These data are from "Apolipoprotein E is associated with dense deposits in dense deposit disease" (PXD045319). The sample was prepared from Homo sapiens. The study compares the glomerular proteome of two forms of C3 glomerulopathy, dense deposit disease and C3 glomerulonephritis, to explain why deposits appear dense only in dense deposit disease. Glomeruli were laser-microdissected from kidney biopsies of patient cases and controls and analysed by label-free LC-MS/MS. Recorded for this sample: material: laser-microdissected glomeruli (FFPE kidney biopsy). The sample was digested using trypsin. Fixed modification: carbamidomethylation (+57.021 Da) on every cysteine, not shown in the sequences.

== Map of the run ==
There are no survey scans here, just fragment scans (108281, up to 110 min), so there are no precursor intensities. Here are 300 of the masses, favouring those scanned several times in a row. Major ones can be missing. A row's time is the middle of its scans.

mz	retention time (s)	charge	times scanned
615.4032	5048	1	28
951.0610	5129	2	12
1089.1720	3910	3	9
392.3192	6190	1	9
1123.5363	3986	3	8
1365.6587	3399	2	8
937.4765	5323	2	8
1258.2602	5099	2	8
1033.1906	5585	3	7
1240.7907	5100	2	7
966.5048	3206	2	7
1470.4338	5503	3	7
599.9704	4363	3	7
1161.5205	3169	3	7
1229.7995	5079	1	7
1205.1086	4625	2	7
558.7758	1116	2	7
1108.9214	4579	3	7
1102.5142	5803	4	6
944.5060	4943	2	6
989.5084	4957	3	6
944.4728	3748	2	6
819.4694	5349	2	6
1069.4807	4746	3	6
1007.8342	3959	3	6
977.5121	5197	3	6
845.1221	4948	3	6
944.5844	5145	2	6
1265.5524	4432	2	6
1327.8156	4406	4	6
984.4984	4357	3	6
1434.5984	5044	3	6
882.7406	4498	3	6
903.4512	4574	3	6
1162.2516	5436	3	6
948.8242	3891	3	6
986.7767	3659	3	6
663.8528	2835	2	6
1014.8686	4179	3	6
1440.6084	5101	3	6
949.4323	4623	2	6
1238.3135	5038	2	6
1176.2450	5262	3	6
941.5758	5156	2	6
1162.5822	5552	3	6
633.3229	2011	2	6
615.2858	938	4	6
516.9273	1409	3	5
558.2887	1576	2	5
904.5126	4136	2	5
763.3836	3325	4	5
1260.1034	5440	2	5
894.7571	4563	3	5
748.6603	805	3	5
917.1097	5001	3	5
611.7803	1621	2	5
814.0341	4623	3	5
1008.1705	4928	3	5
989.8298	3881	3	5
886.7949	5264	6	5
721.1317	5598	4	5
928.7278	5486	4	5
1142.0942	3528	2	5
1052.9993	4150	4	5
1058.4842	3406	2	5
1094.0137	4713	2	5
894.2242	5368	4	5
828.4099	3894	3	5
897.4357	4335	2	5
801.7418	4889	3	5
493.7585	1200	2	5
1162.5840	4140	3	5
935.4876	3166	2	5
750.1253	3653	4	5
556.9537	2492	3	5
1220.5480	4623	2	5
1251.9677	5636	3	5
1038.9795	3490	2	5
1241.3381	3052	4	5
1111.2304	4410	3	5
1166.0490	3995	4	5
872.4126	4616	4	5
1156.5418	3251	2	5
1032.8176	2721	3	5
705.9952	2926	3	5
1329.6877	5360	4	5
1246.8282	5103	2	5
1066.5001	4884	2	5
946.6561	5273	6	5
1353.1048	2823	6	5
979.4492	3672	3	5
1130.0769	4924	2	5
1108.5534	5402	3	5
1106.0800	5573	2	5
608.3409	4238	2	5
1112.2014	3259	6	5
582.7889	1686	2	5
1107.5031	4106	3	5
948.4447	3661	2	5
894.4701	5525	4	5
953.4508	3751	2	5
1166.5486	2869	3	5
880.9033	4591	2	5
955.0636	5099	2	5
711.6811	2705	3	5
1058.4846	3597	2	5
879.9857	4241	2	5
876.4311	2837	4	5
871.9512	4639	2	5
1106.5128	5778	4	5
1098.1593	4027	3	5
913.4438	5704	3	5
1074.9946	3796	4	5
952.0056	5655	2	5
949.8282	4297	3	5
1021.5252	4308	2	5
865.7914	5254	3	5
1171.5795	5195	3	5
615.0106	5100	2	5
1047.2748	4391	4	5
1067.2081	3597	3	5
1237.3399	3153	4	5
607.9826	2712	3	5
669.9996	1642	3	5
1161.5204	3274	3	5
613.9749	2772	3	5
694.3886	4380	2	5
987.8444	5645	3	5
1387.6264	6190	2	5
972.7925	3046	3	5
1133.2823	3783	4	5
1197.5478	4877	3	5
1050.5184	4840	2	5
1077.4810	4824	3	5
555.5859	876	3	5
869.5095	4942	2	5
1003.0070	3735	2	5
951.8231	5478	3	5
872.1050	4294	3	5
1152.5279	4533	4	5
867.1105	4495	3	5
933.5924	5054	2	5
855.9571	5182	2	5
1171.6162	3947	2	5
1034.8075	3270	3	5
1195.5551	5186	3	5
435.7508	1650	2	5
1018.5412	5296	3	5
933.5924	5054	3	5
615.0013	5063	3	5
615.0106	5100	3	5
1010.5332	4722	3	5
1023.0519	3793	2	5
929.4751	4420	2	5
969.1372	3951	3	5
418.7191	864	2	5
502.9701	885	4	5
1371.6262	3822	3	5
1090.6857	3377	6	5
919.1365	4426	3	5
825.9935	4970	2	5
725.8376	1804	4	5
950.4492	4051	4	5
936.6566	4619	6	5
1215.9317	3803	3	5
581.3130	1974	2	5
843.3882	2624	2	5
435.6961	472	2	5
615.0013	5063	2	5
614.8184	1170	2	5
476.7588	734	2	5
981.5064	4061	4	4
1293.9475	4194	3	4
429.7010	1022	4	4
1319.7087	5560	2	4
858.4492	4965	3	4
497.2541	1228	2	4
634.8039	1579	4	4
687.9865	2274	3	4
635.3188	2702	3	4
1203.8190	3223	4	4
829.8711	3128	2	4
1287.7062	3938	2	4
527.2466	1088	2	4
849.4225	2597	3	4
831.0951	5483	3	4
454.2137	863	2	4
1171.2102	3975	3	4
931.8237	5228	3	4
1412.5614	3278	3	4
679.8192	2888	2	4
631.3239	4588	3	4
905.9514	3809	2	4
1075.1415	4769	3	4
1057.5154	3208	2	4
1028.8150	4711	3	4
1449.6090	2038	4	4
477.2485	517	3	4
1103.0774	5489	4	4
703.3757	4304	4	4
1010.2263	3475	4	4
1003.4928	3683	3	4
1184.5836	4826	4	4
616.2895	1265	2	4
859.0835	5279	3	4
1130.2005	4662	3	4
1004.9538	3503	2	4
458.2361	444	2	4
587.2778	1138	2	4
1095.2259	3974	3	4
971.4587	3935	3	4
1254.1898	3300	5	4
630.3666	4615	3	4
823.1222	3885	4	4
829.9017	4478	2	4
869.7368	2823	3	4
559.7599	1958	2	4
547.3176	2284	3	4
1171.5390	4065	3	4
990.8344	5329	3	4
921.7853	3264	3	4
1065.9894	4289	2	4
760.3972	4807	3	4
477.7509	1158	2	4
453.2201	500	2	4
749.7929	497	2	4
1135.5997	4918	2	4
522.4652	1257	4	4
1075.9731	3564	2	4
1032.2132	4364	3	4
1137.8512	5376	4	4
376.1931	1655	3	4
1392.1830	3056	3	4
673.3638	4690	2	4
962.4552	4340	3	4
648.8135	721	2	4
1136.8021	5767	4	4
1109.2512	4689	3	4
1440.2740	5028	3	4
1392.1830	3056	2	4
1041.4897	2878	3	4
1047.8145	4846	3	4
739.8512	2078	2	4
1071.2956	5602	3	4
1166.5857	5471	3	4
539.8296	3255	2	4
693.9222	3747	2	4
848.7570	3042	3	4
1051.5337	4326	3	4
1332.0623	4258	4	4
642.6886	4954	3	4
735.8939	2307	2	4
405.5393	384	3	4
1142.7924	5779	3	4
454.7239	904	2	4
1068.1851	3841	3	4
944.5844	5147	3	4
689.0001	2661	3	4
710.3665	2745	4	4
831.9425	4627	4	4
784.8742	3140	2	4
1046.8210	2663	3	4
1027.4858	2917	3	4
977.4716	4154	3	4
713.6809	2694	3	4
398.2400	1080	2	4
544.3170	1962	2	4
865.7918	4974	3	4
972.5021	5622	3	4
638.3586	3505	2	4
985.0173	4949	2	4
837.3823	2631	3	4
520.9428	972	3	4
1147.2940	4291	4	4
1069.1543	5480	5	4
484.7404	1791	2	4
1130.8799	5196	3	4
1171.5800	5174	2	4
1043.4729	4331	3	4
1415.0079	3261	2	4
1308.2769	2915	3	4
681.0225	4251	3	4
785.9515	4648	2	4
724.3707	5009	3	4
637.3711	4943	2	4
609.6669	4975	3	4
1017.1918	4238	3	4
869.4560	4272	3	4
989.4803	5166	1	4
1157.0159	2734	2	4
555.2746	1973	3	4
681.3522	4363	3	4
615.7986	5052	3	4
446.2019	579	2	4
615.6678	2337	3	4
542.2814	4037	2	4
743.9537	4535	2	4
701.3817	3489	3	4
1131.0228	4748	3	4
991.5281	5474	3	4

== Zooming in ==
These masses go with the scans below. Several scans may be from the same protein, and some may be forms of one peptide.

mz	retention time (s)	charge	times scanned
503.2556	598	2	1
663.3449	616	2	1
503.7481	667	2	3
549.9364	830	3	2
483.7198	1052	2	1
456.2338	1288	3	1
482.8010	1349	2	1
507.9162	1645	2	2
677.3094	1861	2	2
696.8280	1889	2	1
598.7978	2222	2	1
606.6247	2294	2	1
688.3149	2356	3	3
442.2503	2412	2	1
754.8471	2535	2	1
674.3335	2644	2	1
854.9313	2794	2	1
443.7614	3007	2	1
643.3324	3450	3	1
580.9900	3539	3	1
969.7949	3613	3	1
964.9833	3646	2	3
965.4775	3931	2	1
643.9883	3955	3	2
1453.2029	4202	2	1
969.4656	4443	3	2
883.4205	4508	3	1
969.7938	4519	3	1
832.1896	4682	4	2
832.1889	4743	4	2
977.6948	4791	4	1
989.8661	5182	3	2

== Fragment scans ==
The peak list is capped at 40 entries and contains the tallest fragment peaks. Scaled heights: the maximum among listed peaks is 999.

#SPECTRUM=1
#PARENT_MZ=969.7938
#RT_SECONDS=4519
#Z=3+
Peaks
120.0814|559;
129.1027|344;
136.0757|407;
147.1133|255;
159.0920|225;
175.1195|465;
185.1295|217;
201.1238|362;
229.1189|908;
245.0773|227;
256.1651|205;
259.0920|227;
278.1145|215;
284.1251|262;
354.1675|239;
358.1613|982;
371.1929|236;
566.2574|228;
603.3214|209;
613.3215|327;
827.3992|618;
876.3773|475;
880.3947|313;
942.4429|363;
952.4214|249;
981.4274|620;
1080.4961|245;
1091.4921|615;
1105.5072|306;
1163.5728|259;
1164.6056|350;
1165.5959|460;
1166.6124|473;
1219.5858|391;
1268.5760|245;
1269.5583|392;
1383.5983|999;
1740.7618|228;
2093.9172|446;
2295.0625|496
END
Call: VEQ(deam)IAAIAQELN(deam)ELDYYDSHNVNTR
How sure: highly likely
Alternative assignments: VEQ(deam)IAAIAQ(deam)ELNELDYYDSHNVNTR - less likely
Protein: Alpha-actinin-4 (ACTN4, O43707)
Fragment annotation, taking the likeliest candidate: 136.0757 is Imm-Y, 175.1195 is y1, 185.1295 is int IA, 201.1238 is a2, 229.1189 is b2, 245.0773 is int N(deam)E, 256.1651 is int IAA, 259.0920 is int EQ(deam), 358.1613 is b3, 371.1929 is int QEL, 603.3214 is y5, 613.3215 is b6, 942.4429 is y8, 1091.4921 is y18²⁺, 1105.5072 is y9, 1268.5760 is y10, 1383.5983 is y11, 1740.7618 is y14, 2093.9172 is y17-NH3, 2295.0625 is y19

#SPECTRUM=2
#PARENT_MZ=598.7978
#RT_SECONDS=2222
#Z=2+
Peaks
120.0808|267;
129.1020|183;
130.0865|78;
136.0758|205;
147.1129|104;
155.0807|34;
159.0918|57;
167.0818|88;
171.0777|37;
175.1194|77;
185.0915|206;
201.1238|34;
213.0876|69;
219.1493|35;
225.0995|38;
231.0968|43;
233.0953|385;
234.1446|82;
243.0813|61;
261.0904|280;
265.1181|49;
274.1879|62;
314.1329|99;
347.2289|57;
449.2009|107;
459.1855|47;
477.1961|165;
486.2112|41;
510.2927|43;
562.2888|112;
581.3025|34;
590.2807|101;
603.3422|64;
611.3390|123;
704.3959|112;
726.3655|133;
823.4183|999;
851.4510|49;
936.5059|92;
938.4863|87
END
Call: EMLPDTYISK
How sure: almost certain
Alternative assignments: none
Protein: Exocyst complex component 3-like protein 2 (EXOC3L2, Q2M3D2)
Fragment annotation: 129.1020 is y1-H2O, 130.0865 is y1-NH3, 136.0758 is Imm-Y, 147.1129 is y1, 185.0915 is int PD-CO, 201.1238 is int IS, 213.0876 is int PD, 233.0953 is a2, 234.1446 is y2, 243.0813 is b2-H2O, 261.0904 is b2, 265.1181 is int TY, 314.1329 is int PDT, 347.2289 is y3, 477.1961 is int PDTY, 510.2927 is y4, 590.2807 is prec-NH3²⁺, 611.3390 is y5, 726.3655 is y6, 823.4183 is y7, 936.5059 is y8

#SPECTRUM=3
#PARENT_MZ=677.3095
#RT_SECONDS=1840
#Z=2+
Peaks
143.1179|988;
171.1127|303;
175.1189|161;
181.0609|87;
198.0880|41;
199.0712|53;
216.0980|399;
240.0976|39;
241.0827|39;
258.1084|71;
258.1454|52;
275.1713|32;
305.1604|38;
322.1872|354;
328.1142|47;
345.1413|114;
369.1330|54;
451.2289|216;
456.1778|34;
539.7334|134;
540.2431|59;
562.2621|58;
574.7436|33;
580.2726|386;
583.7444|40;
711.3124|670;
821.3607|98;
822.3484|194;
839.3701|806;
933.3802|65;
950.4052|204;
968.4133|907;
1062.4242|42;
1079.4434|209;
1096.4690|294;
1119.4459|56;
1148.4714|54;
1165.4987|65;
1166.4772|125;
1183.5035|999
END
Call: GISQEQMQ(deam)EFR
How sure: almost certain
Alternative assignments: none
Protein: Alpha-actinin-4 (ACTN4, O43707)
Fragment annotation: 143.1179 is a2, 171.1127 is b2, 175.1189 is y1, 198.0880 is int SQ-H2O, 216.0980 is int SQ, 240.0976 is int QE-H2O, 258.1084 is int QE, 258.1454 is b3, 305.1604 is y2-NH3, 322.1872 is y2, 345.1413 is int SQE, 451.2289 is y3, 539.7334 is y8-H2O²⁺, 562.2621 is y4-H2O, 580.2726 is y4, 583.7444 is y9-NH3²⁺, 711.3124 is y5, 821.3607 is y6-H2O, 822.3484 is y6-NH3, 839.3701 is y6, 950.4052 is y7-H2O, 968.4133 is y7, 1079.4434 is y8-NH3, 1096.4690 is y8, 1165.4987 is y9-H2O, 1166.4772 is y9-NH3, 1183.5035 is y9

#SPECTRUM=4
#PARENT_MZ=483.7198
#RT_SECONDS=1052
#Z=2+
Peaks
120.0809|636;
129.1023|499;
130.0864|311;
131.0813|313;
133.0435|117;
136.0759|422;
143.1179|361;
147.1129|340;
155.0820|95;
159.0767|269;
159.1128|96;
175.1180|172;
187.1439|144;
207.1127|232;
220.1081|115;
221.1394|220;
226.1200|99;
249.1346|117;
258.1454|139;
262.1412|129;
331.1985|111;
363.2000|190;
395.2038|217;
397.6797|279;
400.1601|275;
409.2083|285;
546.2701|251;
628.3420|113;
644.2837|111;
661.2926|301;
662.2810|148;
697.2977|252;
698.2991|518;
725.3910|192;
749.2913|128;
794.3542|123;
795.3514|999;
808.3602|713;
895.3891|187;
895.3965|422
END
Call: ASFN(deam)HFDK
How sure: almost certain
Alternative assignments: none
Protein: Alpha-actinin-4 (ACTN4, O43707)
Fragment annotation: 120.0809 is Imm-F, 129.1023 is y1-H2O, 130.0864 is y1-NH3, 131.0813 is a2, 147.1129 is y1, 159.0767 is b2, 262.1412 is y2, 400.1601 is int FN(deam)H, 409.2083 is y3, 546.2701 is y4, 661.2926 is y5, 808.3602 is y6, 895.3965 is y7

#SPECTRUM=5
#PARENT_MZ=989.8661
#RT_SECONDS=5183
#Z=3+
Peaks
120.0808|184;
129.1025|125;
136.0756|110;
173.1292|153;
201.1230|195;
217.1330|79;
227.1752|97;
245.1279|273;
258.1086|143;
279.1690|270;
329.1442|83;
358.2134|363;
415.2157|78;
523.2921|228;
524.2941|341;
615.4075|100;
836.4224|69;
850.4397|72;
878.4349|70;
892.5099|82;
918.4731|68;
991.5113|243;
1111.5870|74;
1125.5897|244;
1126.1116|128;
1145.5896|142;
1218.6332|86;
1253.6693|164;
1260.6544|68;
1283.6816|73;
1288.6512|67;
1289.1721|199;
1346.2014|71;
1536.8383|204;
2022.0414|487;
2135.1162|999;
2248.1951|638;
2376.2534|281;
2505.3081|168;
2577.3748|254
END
Call: SIVDYKPNLDLLEQQHQLIQEALIF
How sure: highly likely
Alternative assignments: none
Protein: Alpha-actinin-4 (ACTN4, O43707)
Fragment annotation: 120.0808 is Imm-F, 136.0756 is Imm-Y, 173.1292 is a2, 201.1230 is b2, 227.1752 is int LL, 258.1086 is int EQ, 279.1690 is y2, 329.1442 is int QEA, 415.2157 is b4, 1145.5896 is b10, 1288.6512 is b22²⁺, 2022.0414 is b17, 2135.1162 is b18, 2248.1951 is b19, 2376.2534 is b20, 2505.3081 is b21

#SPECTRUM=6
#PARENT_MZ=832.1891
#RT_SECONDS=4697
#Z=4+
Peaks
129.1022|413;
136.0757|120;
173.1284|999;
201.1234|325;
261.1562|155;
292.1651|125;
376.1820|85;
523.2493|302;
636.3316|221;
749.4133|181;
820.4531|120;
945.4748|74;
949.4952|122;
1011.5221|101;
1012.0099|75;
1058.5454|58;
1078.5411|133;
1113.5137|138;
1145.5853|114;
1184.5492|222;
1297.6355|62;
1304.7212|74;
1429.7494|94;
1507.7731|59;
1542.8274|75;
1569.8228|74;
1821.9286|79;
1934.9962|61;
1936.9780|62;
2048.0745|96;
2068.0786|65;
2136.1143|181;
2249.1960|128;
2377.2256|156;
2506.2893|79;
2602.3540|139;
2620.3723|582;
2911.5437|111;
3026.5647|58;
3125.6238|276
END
Call: SIVDYKPNLDLLEQQHQLIQ(deam)EALIFDNK
How sure: almost certain
Alternative assignments: none
Protein: Alpha-actinin-4 (ACTN4, O43707)
Fragment annotation: 129.1022 is y1-H2O, 136.0757 is Imm-Y, 173.1284 is a2, 201.1234 is b2, 261.1562 is y2, 292.1651 is int YK, 376.1820 is y3, 523.2493 is y4, 636.3316 is y5, 749.4133 is y6, 820.4531 is y7, 949.4952 is y8, 1011.5221 is b17²⁺, 1078.5411 is y9, 1145.5853 is b10, 1304.7212 is y11, 1569.8228 is y13, 1936.9780 is y16-H2O, 2068.0786 is y17, 2377.2256 is b20, 2506.2893 is b21, 2602.3540 is y22-H2O, 2620.3723 is y22, 2911.5437 is y24, 3026.5647 is y25, 3125.6238 is y26

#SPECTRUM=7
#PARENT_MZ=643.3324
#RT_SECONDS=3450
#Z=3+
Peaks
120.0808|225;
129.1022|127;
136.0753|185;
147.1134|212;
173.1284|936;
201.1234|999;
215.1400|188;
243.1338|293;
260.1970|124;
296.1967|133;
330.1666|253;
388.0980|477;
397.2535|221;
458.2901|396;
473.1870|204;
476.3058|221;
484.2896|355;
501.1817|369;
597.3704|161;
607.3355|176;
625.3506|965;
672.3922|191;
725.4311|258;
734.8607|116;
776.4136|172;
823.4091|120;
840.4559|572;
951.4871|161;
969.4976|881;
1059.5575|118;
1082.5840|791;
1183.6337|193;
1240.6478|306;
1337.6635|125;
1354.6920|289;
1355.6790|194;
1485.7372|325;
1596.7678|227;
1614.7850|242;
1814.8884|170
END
Call: ISIEMNGTLEDQLSHLK
How sure: almost certain
Alternative assignments: none
Protein: Alpha-actinin-4 (ACTN4, O43707)
Fragment annotation: 129.1022 is y1-H2O, 147.1134 is y1, 173.1284 is a2, 201.1234 is b2, 215.1400 is int TL, 243.1338 is int IE, 260.1970 is y2, 296.1967 is b3-H2O, 330.1666 is int SIE, 397.2535 is y3, 484.2896 is y4, 597.3704 is y5, 725.4311 is y6, 734.8607 is y13-NH3²⁺, 840.4559 is y7, 951.4871 is y8-H2O, 969.4976 is y8, 1082.5840 is y9, 1183.6337 is y10, 1240.6478 is y11, 1337.6635 is y12-NH3, 1354.6920 is y12, 1485.7372 is y13, 1596.7678 is y14-H2O, 1614.7850 is y14, 1814.8884 is y16

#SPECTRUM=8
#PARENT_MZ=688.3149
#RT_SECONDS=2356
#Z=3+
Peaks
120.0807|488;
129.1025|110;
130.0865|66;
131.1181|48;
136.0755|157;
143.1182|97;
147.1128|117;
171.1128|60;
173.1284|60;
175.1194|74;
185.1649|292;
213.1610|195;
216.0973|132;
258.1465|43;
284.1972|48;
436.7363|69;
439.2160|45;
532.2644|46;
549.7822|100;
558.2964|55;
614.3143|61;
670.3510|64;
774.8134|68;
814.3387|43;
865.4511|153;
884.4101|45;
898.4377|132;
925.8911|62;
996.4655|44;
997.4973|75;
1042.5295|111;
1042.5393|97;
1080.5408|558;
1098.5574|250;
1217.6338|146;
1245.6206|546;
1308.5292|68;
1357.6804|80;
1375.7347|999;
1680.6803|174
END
Call: VLAVN(deam)QEN(deam)EHLMEDYEK
How sure: about even
Alternative assignments: VLAVNQ(deam)EN(deam)EHLMEDYEK - less likely; VLAVN(deam)Q(deam)ENEHLMEDYEK - less likely
Protein: Alpha-actinin-4 (ACTN4, O43707)
Fragment annotation, taking the likeliest candidate: 129.1025 is y1-H2O, 130.0865 is y1-NH3, 136.0755 is Imm-Y, 147.1128 is y1, 185.1649 is a2, 213.1610 is b2, 258.1465 is y2-H2O, 284.1972 is b3, 439.2160 is y3, 774.8134 is y12-NH3²⁺, 814.3387 is y6, 925.8911 is y15²⁺, 1308.5292 is y10, 1680.6803 is y13

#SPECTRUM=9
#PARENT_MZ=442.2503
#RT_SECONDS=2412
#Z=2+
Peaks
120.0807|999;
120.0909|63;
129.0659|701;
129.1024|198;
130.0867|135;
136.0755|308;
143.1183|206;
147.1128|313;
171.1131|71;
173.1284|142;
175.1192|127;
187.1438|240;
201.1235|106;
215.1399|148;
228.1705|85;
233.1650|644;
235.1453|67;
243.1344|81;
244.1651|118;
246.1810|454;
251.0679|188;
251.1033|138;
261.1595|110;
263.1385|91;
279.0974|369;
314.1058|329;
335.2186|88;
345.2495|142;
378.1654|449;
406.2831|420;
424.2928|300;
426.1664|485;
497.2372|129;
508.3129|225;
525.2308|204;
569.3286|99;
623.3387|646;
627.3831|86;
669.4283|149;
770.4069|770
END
Call: LFDYVVK
How sure: almost certain
Alternative assignments: none
Protein: Renin (REN, P00797)
Fragment annotation: 120.0807 is Imm-F, 129.1024 is y1-H2O, 130.0867 is y1-NH3, 136.0755 is Imm-Y, 147.1128 is y1, 228.1705 is y2-H2O, 233.1650 is a2, 235.1453 is int YV-CO, 246.1810 is y2, 251.1033 is int DY-CO, 261.1595 is b2, 263.1385 is int YV, 279.0974 is int DY, 345.2495 is y3, 378.1654 is int DYV, 426.1664 is int FDY, 508.3129 is y4, 525.2308 is int FDYV, 623.3387 is y5, 770.4069 is y6

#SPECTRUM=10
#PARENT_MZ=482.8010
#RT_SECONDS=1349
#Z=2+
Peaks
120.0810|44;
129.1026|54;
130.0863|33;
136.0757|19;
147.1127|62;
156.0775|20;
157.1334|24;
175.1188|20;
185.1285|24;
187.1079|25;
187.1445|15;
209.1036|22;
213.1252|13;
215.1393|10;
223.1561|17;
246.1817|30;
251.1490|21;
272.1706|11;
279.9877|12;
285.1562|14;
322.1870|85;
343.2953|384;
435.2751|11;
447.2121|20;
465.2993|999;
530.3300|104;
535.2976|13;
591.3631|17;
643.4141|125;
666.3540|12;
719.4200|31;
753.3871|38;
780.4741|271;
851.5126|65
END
Call: LAHLGVQVK
How sure: almost certain
Alternative assignments: none
Protein: Dolichyl-diphosphooligosaccharide--protein glycosyltransferase subunit 1 (RPN1, P04843)
Fragment annotation: 129.1026 is y1-H2O, 130.0863 is y1-NH3, 147.1127 is y1, 157.1334 is a2, 185.1285 is b2, 246.1817 is y2, 285.1562 is int GVQ, 322.1870 is b3, 435.2751 is b4, 530.3300 is y5, 591.3631 is b6, 643.4141 is y6, 719.4200 is b7, 780.4741 is y7, 851.5126 is y8

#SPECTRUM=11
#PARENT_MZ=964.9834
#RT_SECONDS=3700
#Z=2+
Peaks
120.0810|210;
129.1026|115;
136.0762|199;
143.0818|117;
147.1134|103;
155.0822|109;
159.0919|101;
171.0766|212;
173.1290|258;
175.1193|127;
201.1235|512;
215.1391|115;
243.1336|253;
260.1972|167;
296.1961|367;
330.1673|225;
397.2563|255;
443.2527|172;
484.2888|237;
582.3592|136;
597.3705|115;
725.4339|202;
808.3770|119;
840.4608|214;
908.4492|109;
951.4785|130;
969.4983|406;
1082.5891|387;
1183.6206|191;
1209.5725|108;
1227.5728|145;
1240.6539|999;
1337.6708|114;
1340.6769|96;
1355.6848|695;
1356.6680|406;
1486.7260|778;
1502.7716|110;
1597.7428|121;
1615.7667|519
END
Compared with scan 7, this peptide measures about 0.98 Da heavier. Shared peaks include that scan's y4, y5, y6, y7, y8, y9, y10 and y11. Moved by the same mass: that scan's y12 to 1355.6848, y13 to 1486.7260, y14 to 1615.7667.
Call: ISIEMN(deam)GTLEDQLSHLK
How sure: almost certain
Alternative assignments: none
Protein: Alpha-actinin-4 (ACTN4, O43707)
Fragment annotation: 129.1026 is y1-H2O, 147.1134 is y1, 173.1290 is a2, 201.1235 is b2, 215.1391 is int TL, 243.1336 is int IE, 260.1972 is y2, 296.1961 is b3-H2O, 330.1673 is int SIE, 397.2563 is y3, 443.2527 is b4, 484.2888 is y4, 597.3705 is y5, 725.4339 is y6, 808.3770 is y14²⁺, 840.4608 is y7, 908.4492 is y16²⁺, 969.4983 is y8, 1082.5891 is y9, 1183.6206 is y10, 1240.6539 is y11, 1337.6708 is y12-H2O, 1355.6848 is y12, 1486.7260 is y13, 1597.7428 is y14-H2O, 1615.7667 is y14

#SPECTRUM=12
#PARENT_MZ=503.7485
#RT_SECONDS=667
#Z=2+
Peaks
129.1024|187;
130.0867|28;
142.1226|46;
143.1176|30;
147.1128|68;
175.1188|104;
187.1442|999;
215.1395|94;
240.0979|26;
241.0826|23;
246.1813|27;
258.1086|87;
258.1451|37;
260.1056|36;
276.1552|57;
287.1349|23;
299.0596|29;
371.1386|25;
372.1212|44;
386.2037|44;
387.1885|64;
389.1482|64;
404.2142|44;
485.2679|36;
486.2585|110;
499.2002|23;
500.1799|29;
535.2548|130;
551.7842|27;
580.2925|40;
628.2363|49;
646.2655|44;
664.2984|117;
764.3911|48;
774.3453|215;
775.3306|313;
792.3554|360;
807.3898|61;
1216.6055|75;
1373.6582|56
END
Call: TIQEMQQ(deam)K
How sure: almost certain
Alternative assignments: none
Protein: Alpha-actinin-4 (ACTN4, O43707)
Fragment annotation: 129.1024 is y1-H2O, 130.0867 is y1-NH3, 147.1128 is y1, 187.1442 is a2, 215.1395 is b2, 240.0979 is int QE-H2O, 258.1086 is int QE, 258.1451 is y2-H2O, 260.1056 is int MQ, 276.1552 is y2, 371.1386 is int QEM-H2O, 386.2037 is y3-H2O, 387.1885 is y3-NH3, 389.1482 is int QEM, 404.2142 is y3, 535.2548 is y4, 664.2984 is y5, 774.3453 is y6-H2O, 775.3306 is y6-NH3, 792.3554 is y6

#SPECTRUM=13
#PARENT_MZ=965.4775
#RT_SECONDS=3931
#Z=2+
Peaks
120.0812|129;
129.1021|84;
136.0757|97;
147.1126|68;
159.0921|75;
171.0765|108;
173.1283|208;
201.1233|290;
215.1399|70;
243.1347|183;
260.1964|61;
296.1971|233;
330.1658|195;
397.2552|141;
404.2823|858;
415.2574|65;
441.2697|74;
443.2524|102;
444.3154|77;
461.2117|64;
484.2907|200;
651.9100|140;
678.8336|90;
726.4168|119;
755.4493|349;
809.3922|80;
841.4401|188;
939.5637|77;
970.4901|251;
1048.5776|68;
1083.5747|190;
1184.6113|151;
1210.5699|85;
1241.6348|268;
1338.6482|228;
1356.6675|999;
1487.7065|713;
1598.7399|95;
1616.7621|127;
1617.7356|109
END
Compared with scan 11, the neutral mass is about 0.99 Da heavier. The peaks in common include scan 11's b2, b4, y1, y2, y3 and y4. Moved by the same mass: scan 11's y6 to 726.4168, y7 to 841.4401, y8 to 970.4901, y9 to 1083.5747, y10 to 1184.6113.
Call: ISIEMN(deam)GTLEDQ(deam)LSHLK
How sure: almost certain
Alternative assignments: none
Protein: Alpha-actinin-4 (ACTN4, O43707)
Fragment annotation: 129.1021 is y1-H2O, 147.1126 is y1, 173.1283 is a2, 201.1233 is b2, 215.1399 is int TL, 243.1347 is int IE, 260.1964 is y2, 296.1971 is b3-H2O, 330.1658 is int SIE, 397.2552 is y3, 415.2574 is a4, 443.2524 is b4, 484.2907 is y4, 678.8336 is y12²⁺, 726.4168 is y6, 841.4401 is y7, 970.4901 is y8, 1083.5747 is y9, 1184.6113 is y10, 1241.6348 is y11, 1338.6482 is y12-H2O, 1356.6675 is y12, 1487.7065 is y13, 1598.7399 is y14-H2O, 1616.7621 is y14

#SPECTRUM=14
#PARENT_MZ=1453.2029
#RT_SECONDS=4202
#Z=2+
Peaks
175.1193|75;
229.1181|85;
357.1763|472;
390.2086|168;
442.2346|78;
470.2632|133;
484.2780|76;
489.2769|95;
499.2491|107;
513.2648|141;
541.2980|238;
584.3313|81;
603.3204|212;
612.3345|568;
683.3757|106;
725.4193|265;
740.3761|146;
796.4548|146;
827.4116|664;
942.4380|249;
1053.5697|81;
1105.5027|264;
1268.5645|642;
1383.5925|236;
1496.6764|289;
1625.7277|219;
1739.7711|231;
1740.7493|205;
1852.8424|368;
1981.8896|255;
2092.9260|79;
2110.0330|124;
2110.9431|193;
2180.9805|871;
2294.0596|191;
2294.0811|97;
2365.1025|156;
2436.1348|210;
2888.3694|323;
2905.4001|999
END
Relative to scan 1, the neutral mass is about 1.97 Da lighter. Shared peaks include that scan's b2, y1, y5, y8, y9, y10 and y11.
Call: VEQIAAIAQELNELDYYDSHNVNTR
How sure: almost certain
Alternative assignments: none
Protein: Alpha-actinin-4 (ACTN4, O43707)
Fragment annotation: 175.1193 is y1, 229.1181 is b2, 357.1763 is b3, 390.2086 is y3, 470.2632 is b4, 489.2769 is y4, 541.2980 is b5, 603.3204 is y5, 612.3345 is b6, 725.4193 is b7, 740.3761 is y6, 796.4548 is b8, 827.4116 is y7, 942.4380 is y8, 1105.5027 is y9, 1268.5645 is y10, 1383.5925 is y11, 1496.6764 is y12, 1625.7277 is y13, 1739.7711 is y14, 1852.8424 is y15, 1981.8896 is y16, 2092.9260 is y17-NH3, 2180.9805 is y18, 2294.0596 is y19, 2365.1025 is y20, 2436.1348 is y21, 2905.4001 is prec

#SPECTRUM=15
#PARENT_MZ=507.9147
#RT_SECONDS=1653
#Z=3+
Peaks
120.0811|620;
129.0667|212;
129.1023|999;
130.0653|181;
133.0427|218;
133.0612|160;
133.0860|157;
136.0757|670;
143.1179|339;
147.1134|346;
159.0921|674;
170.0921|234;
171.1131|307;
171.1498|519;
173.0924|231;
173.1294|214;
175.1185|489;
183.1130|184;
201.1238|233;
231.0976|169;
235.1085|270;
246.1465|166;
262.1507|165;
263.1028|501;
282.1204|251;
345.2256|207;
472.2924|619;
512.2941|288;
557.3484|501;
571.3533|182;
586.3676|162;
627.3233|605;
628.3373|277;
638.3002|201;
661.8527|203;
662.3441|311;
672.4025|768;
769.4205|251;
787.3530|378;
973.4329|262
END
Call: KTFTAWCN(deam)SHLR
How sure: highly likely
Alternative assignments: none
Protein: Alpha-actinin-4 (ACTN4, O43707) (or a close relative)
Fragment annotation: 120.0811 is Imm-F, 133.0427 is Imm-C(cam), 159.0921 is Imm-W, 175.1185 is y1, 512.2941 is y4, 627.3233 is y5, 787.3530 is y6, 973.4329 is y7

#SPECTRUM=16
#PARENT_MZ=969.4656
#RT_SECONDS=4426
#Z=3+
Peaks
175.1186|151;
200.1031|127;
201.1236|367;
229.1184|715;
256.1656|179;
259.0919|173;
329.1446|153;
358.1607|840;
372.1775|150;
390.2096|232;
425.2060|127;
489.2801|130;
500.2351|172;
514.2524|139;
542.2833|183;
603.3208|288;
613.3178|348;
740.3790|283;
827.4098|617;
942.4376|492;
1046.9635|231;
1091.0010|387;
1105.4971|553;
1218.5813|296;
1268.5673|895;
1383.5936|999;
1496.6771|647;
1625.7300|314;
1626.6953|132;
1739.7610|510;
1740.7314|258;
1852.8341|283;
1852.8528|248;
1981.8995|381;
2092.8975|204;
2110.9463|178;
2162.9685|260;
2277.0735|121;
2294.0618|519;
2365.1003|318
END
Against scan 1, this peptide measures about 0.98 Da lighter. The peaks in common include that scan's b3, b6, y1, y5, y8, y9, y10 and y11. Moved by the same mass, divided by the ion's charge: scan 1's y14 to 1739.7610, y18²⁺ to 1091.0010, y19 to 2294.0618.
Call: VEQ(deam)IAAIAQELNELDYYDSHNVNTR
How sure: almost certain
Alternative assignments: none
Protein: Alpha-actinin-4 (ACTN4, O43707)
Fragment annotation: 175.1186 is y1, 200.1031 is int AQ, 201.1236 is a2, 229.1184 is b2, 256.1656 is int IAA, 259.0919 is int EQ(deam), 329.1446 is int AQE, 358.1607 is b3, 372.1775 is int EQ(deam)I, 390.2096 is y3, 489.2801 is y4, 542.2833 is b5, 603.3208 is y5, 613.3178 is b6, 740.3790 is y6, 827.4098 is y7, 942.4376 is y8, 1046.9635 is y17-NH3²⁺, 1091.0010 is y18²⁺, 1105.4971 is y9, 1218.5813 is y21²⁺, 1268.5673 is y10, 1383.5936 is y11, 1496.6771 is y12, 1625.7300 is y13, 1739.7610 is y14, 1852.8528 is y15, 1981.8995 is y16, 2092.8975 is y17-NH3, 2162.9685 is y18-H2O, 2294.0618 is y19, 2365.1003 is y20

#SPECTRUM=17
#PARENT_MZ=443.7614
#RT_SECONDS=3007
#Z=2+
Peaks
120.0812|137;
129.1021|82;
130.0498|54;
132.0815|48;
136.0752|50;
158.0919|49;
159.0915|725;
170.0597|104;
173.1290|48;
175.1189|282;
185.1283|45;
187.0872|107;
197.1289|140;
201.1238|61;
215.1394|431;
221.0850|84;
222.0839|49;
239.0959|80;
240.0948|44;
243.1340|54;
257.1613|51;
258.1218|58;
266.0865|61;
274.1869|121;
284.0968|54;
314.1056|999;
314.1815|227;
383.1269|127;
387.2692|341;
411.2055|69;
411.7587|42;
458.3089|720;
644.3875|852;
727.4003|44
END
Call: ELWALVR
How sure: almost certain
Alternative assignments: none
Protein: Exocyst complex component 3-like protein 2 (EXOC3L2, Q2M3D2)
Fragment annotation: 158.0919 is y1-NH3, 159.0915 is Imm-W, 175.1189 is y1, 185.1283 is int AL, 215.1394 is a2, 243.1340 is b2, 257.1613 is y2-NH3, 258.1218 is int WA, 274.1869 is y2, 314.1815 is y5-NH3²⁺, 387.2692 is y3, 411.2055 is b3-H2O, 458.3089 is y4, 644.3875 is y5

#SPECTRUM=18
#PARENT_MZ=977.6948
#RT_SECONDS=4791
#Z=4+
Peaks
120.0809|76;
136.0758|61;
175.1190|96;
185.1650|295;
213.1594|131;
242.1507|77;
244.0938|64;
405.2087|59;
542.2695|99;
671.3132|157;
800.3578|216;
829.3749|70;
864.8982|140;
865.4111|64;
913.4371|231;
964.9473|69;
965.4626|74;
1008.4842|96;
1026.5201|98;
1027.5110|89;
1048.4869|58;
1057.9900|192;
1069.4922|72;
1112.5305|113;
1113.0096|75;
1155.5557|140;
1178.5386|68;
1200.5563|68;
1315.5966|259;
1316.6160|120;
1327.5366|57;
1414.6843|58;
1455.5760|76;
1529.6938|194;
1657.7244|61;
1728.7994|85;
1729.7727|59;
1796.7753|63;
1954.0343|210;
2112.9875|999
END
Call: VLQEDEEHWGSLEDQPSSLAQDVCELLEEHTER
How sure: almost certain
Alternative assignments: none
Protein: Exocyst complex component 3-like protein 2 (EXOC3L2, Q2M3D2)
Fragment annotation: 175.1190 is y1, 185.1650 is a2, 213.1594 is b2, 242.1507 is int LQ, 244.0938 is int DQ, 405.2087 is y3, 542.2695 is y4, 671.3132 is y5, 800.3578 is y6, 829.3749 is y13²⁺, 864.8982 is y14²⁺, 913.4371 is y7, 964.9473 is y16²⁺, 1008.4842 is y17²⁺, 1026.5201 is y8, 1048.4869 is y18-NH3²⁺, 1155.5557 is y9, 1178.5386 is y20²⁺, 1315.5966 is y10, 1529.6938 is y12, 1728.7994 is y14, 2112.9875 is y18

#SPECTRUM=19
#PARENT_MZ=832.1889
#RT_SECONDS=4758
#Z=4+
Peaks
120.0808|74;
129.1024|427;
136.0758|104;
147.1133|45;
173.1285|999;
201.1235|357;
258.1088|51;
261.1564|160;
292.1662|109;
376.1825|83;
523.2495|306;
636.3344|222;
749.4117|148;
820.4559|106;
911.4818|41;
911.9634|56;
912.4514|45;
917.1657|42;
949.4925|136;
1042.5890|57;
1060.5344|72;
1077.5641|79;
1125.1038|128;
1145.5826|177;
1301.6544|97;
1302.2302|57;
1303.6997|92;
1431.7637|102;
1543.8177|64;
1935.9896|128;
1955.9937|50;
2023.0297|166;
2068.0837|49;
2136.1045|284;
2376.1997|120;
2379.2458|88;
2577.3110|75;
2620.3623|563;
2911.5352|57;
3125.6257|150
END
Call: SIVDYKPNLDLLEQ(deam)QHQLIQEALIFDNK
How sure: less likely
Alternative assignments: SIVDYKPNLDLLEQQ(deam)HQLIQEALIFDNK - less likely; SIVDYKPNLDLLEQQHQ(deam)LIQEALIFDNK - less likely
Protein: Alpha-actinin-4 (ACTN4, O43707)
Fragment annotation, taking the likeliest candidate: 120.0808 is Imm-F, 129.1024 is y1-H2O, 136.0758 is Imm-Y, 147.1133 is y1, 173.1285 is a2, 201.1235 is b2, 258.1088 is int Q(deam)Q, 261.1564 is y2, 292.1662 is int YK, 376.1825 is y3, 523.2495 is y4, 636.3344 is y5, 749.4117 is y6, 820.4559 is y7, 949.4925 is y8, 1060.5344 is b27³⁺, 1077.5641 is y9, 1125.1038 is b19²⁺, 1145.5826 is b10, 1301.6544 is y22-H2O²⁺, 1303.6997 is y11, 1431.7637 is y12, 2023.0297 is b17, 2068.0837 is y17, 2136.1045 is b18, 2577.3110 is b22, 2620.3623 is y22, 2911.5352 is y24, 3125.6257 is y26

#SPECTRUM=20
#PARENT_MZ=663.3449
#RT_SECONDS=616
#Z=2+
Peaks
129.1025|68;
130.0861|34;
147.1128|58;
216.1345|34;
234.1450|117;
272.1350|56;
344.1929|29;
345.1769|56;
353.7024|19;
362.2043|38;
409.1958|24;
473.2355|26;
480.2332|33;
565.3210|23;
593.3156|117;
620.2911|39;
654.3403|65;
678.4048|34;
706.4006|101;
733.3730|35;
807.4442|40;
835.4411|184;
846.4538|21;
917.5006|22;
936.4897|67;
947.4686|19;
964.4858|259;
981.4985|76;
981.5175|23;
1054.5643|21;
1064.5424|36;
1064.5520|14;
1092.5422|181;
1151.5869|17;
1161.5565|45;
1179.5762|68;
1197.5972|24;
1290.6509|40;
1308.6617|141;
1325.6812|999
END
Call: RDHALLEEQSK
How sure: almost certain
Alternative assignments: none
Protein: Alpha-actinin-4 (ACTN4, O43707)
Fragment annotation: 129.1025 is y1-H2O, 130.0861 is y1-NH3, 147.1128 is y1, 216.1345 is y2-H2O, 234.1450 is y2, 272.1350 is b2, 344.1929 is y3-H2O, 345.1769 is y3-NH3, 353.7024 is b6²⁺, 362.2043 is y3, 409.1958 is b3, 473.2355 is y4-H2O, 480.2332 is b4, 565.3210 is a5, 593.3156 is b5, 620.2911 is y5, 654.3403 is prec-H2O²⁺, 678.4048 is a6, 706.4006 is b6, 733.3730 is y6, 807.4442 is a7, 835.4411 is b7, 846.4538 is y7, 917.5006 is y8, 936.4897 is a8, 947.4686 is b8-NH3, 964.4858 is b8, 1054.5643 is y9, 1064.5520 is a9, 1092.5422 is b9, 1151.5869 is a10, 1161.5565 is b10-H2O, 1179.5762 is b10, 1325.6812 is prec

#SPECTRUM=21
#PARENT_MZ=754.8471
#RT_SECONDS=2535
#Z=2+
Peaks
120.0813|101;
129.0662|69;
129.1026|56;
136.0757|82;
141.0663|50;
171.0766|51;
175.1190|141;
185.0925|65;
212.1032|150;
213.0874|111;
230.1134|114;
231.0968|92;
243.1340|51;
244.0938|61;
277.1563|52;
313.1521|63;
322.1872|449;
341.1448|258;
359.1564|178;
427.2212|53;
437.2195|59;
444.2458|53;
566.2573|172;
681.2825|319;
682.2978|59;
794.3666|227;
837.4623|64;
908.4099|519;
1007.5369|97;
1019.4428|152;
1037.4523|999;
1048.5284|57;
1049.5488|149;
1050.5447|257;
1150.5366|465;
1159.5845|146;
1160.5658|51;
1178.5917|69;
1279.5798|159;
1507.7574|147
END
Call: AGTQ(deam)IENIDEDFR
How sure: almost certain
Alternative assignments: none
Protein: Alpha-actinin-4 (ACTN4, O43707)
Fragment annotation: 120.0813 is Imm-F, 129.0662 is b2, 175.1190 is y1, 212.1032 is b3-H2O, 213.0874 is int TQ(deam)-H2O, 230.1134 is b3, 231.0968 is int TQ(deam), 243.1340 is int Q(deam)I, 244.0938 is int EN, 322.1872 is y2, 341.1448 is b4-H2O, 359.1564 is b4, 566.2573 is y4, 681.2825 is y5, 682.2978 is y11-NH3²⁺, 794.3666 is y6, 908.4099 is y7, 1019.4428 is y8-H2O, 1037.4523 is y8, 1150.5366 is y9, 1279.5798 is y10

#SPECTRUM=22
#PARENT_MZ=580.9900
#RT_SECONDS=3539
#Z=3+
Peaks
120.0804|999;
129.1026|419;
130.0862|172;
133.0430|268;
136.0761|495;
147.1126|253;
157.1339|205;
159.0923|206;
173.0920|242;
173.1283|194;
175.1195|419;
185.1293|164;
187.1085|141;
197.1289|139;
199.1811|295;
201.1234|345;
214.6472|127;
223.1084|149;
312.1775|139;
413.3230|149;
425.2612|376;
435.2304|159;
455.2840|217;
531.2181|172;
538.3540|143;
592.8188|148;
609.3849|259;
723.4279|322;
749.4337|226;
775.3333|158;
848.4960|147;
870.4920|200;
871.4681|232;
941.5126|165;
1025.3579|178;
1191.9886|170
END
Call: ISWKDGLAFNALIHR
How sure: almost certain
Alternative assignments: none
Protein: Alpha-actinin-4 (ACTN4, O43707)
Fragment annotation: 120.0804 is Imm-F, 157.1339 is int LA-CO, 159.0923 is Imm-W, 173.1283 is a2, 175.1195 is y1, 185.1293 is int LA, 201.1234 is b2, 312.1775 is y2, 425.2612 is y3, 538.3540 is y4, 609.3849 is y5, 723.4279 is y6, 870.4920 is y7, 871.4681 is b8

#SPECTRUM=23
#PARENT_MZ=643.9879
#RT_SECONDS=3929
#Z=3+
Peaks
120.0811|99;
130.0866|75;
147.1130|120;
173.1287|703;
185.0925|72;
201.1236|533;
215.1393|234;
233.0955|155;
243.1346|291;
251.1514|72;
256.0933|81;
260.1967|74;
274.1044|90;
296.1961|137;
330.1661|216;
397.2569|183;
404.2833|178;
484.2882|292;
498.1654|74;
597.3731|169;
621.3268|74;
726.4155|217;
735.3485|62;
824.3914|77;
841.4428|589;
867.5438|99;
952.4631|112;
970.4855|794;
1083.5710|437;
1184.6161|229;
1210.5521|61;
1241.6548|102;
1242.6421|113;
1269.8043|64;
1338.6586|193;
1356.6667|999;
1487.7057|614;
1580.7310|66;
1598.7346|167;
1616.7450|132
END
The same neutral mass as scan 13, in a different charge state and at about the same time. Shared peaks include scan 13's y6, y7, y8, y9, y10, y12, y13 and y14.
Call: ISIEMN(deam)GTLEDQ(deam)LSHLK
How sure: almost certain
Alternative assignments: none
Protein: Alpha-actinin-4 (ACTN4, O43707)
Fragment annotation: 130.0866 is y1-NH3, 147.1130 is y1, 173.1287 is a2, 201.1236 is b2, 215.1393 is int TL, 243.1346 is int IE, 251.1514 is int HL, 256.0933 is int N(deam)GT-H2O, 260.1967 is y2, 274.1044 is int N(deam)GT, 296.1961 is b3-H2O, 330.1661 is int SIE, 397.2569 is y3, 484.2882 is y4, 597.3731 is y5, 621.3268 is y11²⁺, 726.4155 is y6, 735.3485 is y13-H2O²⁺, 841.4428 is y7, 970.4855 is y8, 1083.5710 is y9, 1184.6161 is y10, 1338.6586 is y12-H2O, 1356.6667 is y12, 1487.7057 is y13, 1598.7346 is y14-H2O, 1616.7450 is y14

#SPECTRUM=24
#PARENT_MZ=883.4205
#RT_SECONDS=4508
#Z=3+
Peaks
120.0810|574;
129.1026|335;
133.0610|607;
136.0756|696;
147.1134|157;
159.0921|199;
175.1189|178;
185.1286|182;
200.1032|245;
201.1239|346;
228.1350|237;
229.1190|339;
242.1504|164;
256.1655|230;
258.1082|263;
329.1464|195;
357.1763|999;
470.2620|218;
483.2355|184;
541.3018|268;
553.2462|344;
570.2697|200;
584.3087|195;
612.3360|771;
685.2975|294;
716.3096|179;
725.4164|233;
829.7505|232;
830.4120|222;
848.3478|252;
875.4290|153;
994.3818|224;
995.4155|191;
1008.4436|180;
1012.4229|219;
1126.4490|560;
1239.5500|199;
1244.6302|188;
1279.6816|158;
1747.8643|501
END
Compared with scan 14, this peptide measures about 257.15 Da lighter. Shared peaks include scan 14's b2, b3, b4, b5, b6 and b7. Shifted by that mass: that scan's y3 to 133.0610 (y1 here), y6 to 483.2355 (y4 here), y7 to 570.2697 (y5 here), y8 to 685.2975 (y6 here), y9 to 848.3478 (y7 here).
Call: VEQIAAIAQELNELDYYDSHNVN
How sure: almost certain
Alternative assignments: none
Protein: Alpha-actinin-4 (ACTN4, O43707)
Fragment annotation: 133.0610 is y1, 136.0756 is Imm-Y, 185.1286 is int IA, 200.1032 is int AQ, 201.1239 is a2, 228.1350 is int LN, 229.1190 is b2, 242.1504 is int QI, 256.1655 is int IAA, 258.1082 is int EQ, 329.1464 is y3-NH3, 357.1763 is b3, 470.2620 is b4, 483.2355 is y4, 541.3018 is b5, 553.2462 is y5-NH3, 570.2697 is y5, 612.3360 is b6, 685.2975 is y6, 725.4164 is b7, 848.3478 is y7, 994.3818 is y8-NH3, 1126.4490 is y9, 1239.5500 is y10

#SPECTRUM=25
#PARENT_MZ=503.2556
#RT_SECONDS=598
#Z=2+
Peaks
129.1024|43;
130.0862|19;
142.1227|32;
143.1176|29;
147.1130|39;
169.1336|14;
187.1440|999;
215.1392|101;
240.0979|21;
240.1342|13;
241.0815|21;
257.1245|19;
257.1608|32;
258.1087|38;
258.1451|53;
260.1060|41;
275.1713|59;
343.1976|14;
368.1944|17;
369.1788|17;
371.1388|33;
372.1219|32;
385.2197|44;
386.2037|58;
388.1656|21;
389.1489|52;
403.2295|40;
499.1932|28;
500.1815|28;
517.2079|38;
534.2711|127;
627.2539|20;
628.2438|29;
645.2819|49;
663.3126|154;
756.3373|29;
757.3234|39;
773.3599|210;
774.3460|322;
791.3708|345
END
Relative to scan 12, this peptide measures about 0.99 Da lighter. The peaks in common include scan 12's b2 and y1. Shifted by that mass: scan 12's y2 to 275.1713, y3 to 403.2295, y4 to 534.2711, y5 to 663.3126, y6 to 791.3708.
Call: TIQEMQQK
How sure: almost certain
Alternative assignments: none
Protein: Alpha-actinin-4 (ACTN4, O43707)
Fragment annotation: 129.1024 is y1-H2O, 130.0862 is y1-NH3, 147.1130 is y1, 187.1440 is a2, 215.1392 is b2, 240.0979 is int QE-H2O, 257.1245 is int QQ, 257.1608 is y2-H2O, 258.1087 is int QE, 258.1451 is y2-NH3, 260.1060 is int MQ, 275.1713 is y2, 343.1976 is b3, 371.1388 is int QEM-H2O, 385.2197 is y3-H2O, 386.2037 is y3-NH3, 388.1656 is int MQQ, 389.1489 is int QEM, 403.2295 is y3, 517.2079 is int QEMQ, 534.2711 is y4, 663.3126 is y5, 773.3599 is y6-H2O, 774.3460 is y6-NH3, 791.3708 is y6

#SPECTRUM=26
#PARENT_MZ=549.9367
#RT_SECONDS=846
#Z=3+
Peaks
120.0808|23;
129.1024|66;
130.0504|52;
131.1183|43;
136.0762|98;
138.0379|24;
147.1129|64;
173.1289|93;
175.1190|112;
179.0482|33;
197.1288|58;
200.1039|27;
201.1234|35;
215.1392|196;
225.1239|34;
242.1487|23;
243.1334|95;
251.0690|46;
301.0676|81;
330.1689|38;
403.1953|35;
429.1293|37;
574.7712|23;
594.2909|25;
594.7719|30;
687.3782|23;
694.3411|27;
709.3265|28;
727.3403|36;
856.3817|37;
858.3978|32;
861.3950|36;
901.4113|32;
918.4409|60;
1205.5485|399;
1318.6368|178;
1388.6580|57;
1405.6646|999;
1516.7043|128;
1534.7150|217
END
Call: LQ(deam)SIGTENTEENRR
How sure: highly likely
Alternative assignments: none
Protein: Fructose-bisphosphate aldolase A (ALDOA, P04075)
Fragment annotation: 173.1289 is int SI-CO, 175.1190 is y1, 201.1234 is int SI, 215.1392 is a2, 225.1239 is b2-H2O, 243.1334 is b2, 330.1689 is b3, 574.7712 is y9²⁺, 594.7719 is y10-NH3²⁺, 694.3411 is y12-H2O²⁺, 901.4113 is y7-NH3, 918.4409 is y7, 1205.5485 is y10, 1318.6368 is y11, 1388.6580 is y12-NH3, 1405.6646 is y12, 1516.7043 is y13-H2O, 1534.7150 is y13

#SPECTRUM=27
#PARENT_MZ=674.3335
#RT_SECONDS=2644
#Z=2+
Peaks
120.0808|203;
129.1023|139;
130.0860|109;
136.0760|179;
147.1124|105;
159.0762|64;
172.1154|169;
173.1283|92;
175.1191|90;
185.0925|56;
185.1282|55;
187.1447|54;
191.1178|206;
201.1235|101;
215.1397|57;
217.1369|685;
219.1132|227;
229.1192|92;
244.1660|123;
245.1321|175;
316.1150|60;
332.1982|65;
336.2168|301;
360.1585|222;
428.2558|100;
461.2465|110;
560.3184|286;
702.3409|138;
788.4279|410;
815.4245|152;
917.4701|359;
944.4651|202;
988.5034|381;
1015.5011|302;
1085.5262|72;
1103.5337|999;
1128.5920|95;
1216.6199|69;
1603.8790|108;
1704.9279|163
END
Call: MLDAEDIVNTAR
How sure: almost certain
Alternative assignments: none
Protein: Alpha-actinin-4 (ACTN4, O43707)
Fragment annotation: 175.1191 is y1, 201.1235 is int LD-CO, 217.1369 is a2, 229.1192 is int LD, 245.1321 is b2, 316.1150 is int DAE, 360.1585 is b3, 461.2465 is y4, 560.3184 is y5, 788.4279 is y7, 917.4701 is y8, 988.5034 is y9, 1085.5262 is y10-H2O, 1103.5337 is y10, 1216.6199 is y11

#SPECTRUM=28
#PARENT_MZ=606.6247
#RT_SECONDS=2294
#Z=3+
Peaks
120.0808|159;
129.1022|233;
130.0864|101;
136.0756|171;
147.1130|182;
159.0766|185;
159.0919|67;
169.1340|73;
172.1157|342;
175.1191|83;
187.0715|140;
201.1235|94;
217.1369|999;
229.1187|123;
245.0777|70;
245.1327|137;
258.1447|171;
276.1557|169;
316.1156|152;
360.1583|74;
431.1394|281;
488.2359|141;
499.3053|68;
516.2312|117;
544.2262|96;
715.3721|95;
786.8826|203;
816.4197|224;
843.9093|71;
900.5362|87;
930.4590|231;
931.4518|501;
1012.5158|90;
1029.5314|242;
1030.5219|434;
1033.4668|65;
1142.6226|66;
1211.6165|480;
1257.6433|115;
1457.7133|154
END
Call: MLDAEDIVN(deam)TARPDEK
How sure: less likely
Alternative assignments: MLDAEDIVNTARPDEK as its M+1 isotope - less likely
Protein: Alpha-actinin-4 (ACTN4, O43707), if the peptide is right
Fragment annotation, taking the likeliest candidate: 129.1022 is y1-H2O, 130.0864 is y1-NH3, 147.1130 is y1, 159.0766 is int DA-CO, 187.0715 is int DA, 201.1235 is int LD-CO, 217.1369 is a2, 229.1187 is int LD, 245.0777 is int ED, 245.1327 is b2, 258.1447 is y2-H2O, 276.1557 is y2, 316.1156 is int DAE, 360.1583 is b3, 431.1394 is int DAED, 488.2359 is y4, 715.3721 is y6, 816.4197 is y7, 843.9093 is y15²⁺, 931.4518 is y8, 1012.5158 is y9-H2O, 1030.5219 is y9

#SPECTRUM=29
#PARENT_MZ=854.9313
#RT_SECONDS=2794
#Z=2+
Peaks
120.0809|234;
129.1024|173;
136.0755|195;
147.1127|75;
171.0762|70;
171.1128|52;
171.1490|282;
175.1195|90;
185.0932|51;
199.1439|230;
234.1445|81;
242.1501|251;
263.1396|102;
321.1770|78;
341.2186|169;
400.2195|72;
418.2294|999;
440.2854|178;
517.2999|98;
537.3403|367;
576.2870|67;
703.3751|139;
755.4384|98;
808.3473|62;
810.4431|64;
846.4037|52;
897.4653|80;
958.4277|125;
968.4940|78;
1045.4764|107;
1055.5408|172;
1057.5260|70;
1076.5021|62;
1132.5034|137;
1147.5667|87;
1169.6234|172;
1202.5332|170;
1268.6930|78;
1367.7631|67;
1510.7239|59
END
Call: VVFDTGSSNVWVPSSK
How sure: almost certain
Alternative assignments: none
Protein: Renin (REN, P00797)
Fragment annotation: 120.0809 is Imm-F, 129.1024 is y1-H2O, 147.1127 is y1, 171.1490 is a2, 185.0932 is int PS, 199.1439 is b2, 234.1445 is y2, 321.1770 is y3, 400.2195 is y4-H2O, 418.2294 is y4, 517.2999 is y5, 703.3751 is y6, 1147.5667 is y11, 1510.7239 is y14
Looks chimeric with: IQVVVLSASDASPPPVK/2 at m/z 853.99, with 242.1501 is b2, 341.2186 is b3, 440.2854 is b4, 537.3403 is y5, 897.4653 is y9, 1055.5408 is y11

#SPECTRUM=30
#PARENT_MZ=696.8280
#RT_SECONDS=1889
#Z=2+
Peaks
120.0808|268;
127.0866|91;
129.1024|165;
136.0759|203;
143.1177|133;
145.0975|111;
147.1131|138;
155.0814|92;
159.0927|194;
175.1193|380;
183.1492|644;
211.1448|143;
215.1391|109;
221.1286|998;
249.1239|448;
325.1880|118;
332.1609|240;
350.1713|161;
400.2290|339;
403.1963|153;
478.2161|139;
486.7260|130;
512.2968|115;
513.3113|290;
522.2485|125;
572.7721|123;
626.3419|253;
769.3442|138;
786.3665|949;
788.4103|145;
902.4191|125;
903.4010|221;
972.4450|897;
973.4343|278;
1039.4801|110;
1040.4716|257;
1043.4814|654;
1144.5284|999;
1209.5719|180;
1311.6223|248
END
Call: TFTAWCNSHLR
How sure: almost certain
Alternative assignments: none
Protein: Alpha-actinin-4 (ACTN4, O43707) (or a close relative)
Fragment annotation: 120.0808 is Imm-F, 159.0927 is Imm-W, 175.1193 is y1, 221.1286 is a2, 249.1239 is b2, 332.1609 is b3-H2O, 350.1713 is b3, 403.1963 is b4-H2O, 478.2161 is y7-NH3²⁺, 486.7260 is y7²⁺, 512.2968 is y4, 522.2485 is y8²⁺, 572.7721 is y9²⁺, 626.3419 is y5, 769.3442 is y6-NH3, 786.3665 is y6, 972.4450 is y7, 1043.4814 is y8, 1144.5284 is y9

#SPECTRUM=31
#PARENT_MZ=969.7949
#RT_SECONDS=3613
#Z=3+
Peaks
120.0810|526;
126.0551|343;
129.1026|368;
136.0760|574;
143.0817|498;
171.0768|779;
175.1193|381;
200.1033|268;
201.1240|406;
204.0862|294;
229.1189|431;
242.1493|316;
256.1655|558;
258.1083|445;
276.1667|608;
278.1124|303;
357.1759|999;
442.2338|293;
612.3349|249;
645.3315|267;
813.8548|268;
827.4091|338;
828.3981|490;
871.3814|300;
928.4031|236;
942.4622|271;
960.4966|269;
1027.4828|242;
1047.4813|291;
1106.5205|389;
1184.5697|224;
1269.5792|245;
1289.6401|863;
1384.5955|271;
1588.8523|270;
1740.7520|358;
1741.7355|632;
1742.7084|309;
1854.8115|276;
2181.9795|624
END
Relative to scan 16, this peptide measures about 0.99 Da heavier. The peaks in common include scan 16's b2 and y1. Moved by the same mass: that scan's y7 to 828.3981, y11 to 1384.5955.
Call: VEQIAAIAQELN(deam)ELDYYDSHNVN(deam)TR
How sure: more likely than not
Alternative assignments: VEQIAAIAQELN(deam)ELDYYDSHN(deam)VNTR - less likely
Protein: Alpha-actinin-4 (ACTN4, O43707)
Fragment annotation, taking the likeliest candidate: 136.0760 is Imm-Y, 175.1193 is y1, 201.1240 is a2, 229.1189 is b2, 256.1655 is int IAA, 276.1667 is y2, 357.1759 is b3, 442.2338 is int EQIA, 612.3349 is b6, 813.8548 is y13²⁺, 828.3981 is y7, 871.3814 is y14²⁺, 1384.5955 is y11, 1741.7355 is y14, 1854.8115 is y15

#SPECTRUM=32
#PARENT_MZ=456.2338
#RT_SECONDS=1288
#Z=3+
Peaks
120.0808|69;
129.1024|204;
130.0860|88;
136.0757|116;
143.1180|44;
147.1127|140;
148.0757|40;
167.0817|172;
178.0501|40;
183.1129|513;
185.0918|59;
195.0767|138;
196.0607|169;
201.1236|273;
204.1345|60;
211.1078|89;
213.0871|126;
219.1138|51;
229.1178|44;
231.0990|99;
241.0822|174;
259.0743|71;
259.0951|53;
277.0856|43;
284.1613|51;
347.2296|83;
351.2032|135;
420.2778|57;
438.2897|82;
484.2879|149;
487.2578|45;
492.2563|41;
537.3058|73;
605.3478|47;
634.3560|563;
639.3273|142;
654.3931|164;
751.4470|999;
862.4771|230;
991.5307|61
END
Call: EVEEEPGIHSLK
How sure: almost certain
Alternative assignments: none
Protein: Hypoxia up-regulated protein 1 (HYOU1, Q9Y4L1)
Fragment annotation: 129.1024 is y1-H2O, 130.0860 is y1-NH3, 147.1127 is y1, 201.1236 is a2, 211.1078 is b2-H2O, 229.1178 is b2, 347.2296 is y3, 484.2879 is y4, 492.2563 is int PGIHS, 654.3931 is y6, 751.4470 is y7, 862.4771 is y8-H2O

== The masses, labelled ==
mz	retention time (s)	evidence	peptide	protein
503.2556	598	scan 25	TIQEMQQK	ACTN4
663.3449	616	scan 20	RDHALLEEQSK	ACTN4
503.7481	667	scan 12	TIQEMQQ(deam)K	ACTN4
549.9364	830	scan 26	LQ(deam)SIGTENTEENRR	ALDOA
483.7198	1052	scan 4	ASFN(deam)HFDK	ACTN4
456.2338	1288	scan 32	EVEEEPGIHSLK	HYOU1
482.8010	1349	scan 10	LAHLGVQVK	RPN1
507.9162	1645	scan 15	KTFTAWCN(deam)SHLR	ACTN4 (or a close relative)
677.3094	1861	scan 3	GISQEQMQ(deam)EFR	ACTN4
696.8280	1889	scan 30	TFTAWCNSHLR	ACTN4 (or a close relative)
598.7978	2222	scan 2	EMLPDTYISK	EXOC3L2
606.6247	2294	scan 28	MLDAEDIVN(deam)TARPDEK (only a guess)	ACTN4, if the peptide is right
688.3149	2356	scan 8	VLAVN(deam)QEN(deam)EHLMEDYEK (site uncertain)	ACTN4
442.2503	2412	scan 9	LFDYVVK	REN
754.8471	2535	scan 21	AGTQ(deam)IENIDEDFR	ACTN4
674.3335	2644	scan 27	MLDAEDIVNTAR	ACTN4
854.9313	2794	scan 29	VVFDTGSSNVWVPSSK	REN
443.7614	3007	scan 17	ELWALVR	EXOC3L2
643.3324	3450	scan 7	ISIEMNGTLEDQLSHLK	ACTN4
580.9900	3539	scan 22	ISWKDGLAFNALIHR	ACTN4
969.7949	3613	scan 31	VEQIAAIAQELN(deam)ELDYYDSHNVN(deam)TR (site uncertain)	ACTN4
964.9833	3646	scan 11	ISIEMN(deam)GTLEDQLSHLK	ACTN4
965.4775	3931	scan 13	ISIEMN(deam)GTLEDQ(deam)LSHLK	ACTN4
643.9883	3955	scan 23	ISIEMN(deam)GTLEDQ(deam)LSHLK	ACTN4
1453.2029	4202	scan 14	VEQIAAIAQELNELDYYDSHNVNTR	ACTN4
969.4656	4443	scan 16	VEQ(deam)IAAIAQELNELDYYDSHNVNTR	ACTN4
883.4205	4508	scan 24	VEQIAAIAQELNELDYYDSHNVN	ACTN4
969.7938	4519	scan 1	VEQ(deam)IAAIAQELN(deam)ELDYYDSHNVNTR (site uncertain)	ACTN4
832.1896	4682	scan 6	SIVDYKPNLDLLEQQHQLIQ(deam)EALIFDNK	ACTN4
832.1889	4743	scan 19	SIVDYKPNLDLLEQ(deam)QHQLIQEALIFDNK (site uncertain)	ACTN4
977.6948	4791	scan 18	VLQEDEEHWGSLEDQPSSLAQDVCELLEEHTER	EXOC3L2
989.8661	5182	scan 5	SIVDYKPNLDLLEQQHQLIQEALIF	ACTN4

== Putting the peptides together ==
- Scans 1, 3, 4, 5, 6, 7, 8, 11, 12, 13, 14, 15, 16, 19, 20, 21, 22, 23, 24, 25, 27, 30 and 31: 15 peptides of Alpha-actinin-4 (ACTN4, O43707). These scans cover residues 54-65, 67-79, 190-204, 240-251, 284-300, 324-331, 470-494, 633-643, 675-691, 696-723 and 761-779 of its 911 residues. 2 of the peptides could also come from a close relative. Scan 28 may belong here too.
- Scans 2, 17 and 18: 3 peptides of Exocyst complex component 3-like protein 2 (EXOC3L2, Q2M3D2). These scans cover residues 237-243, 433-465 and 507-516 of its 802 residues.
- Scans 9 and 29: 2 peptides of Renin (REN, P00797). These scans cover residues 101-116 and 318-324 of its 406 residues.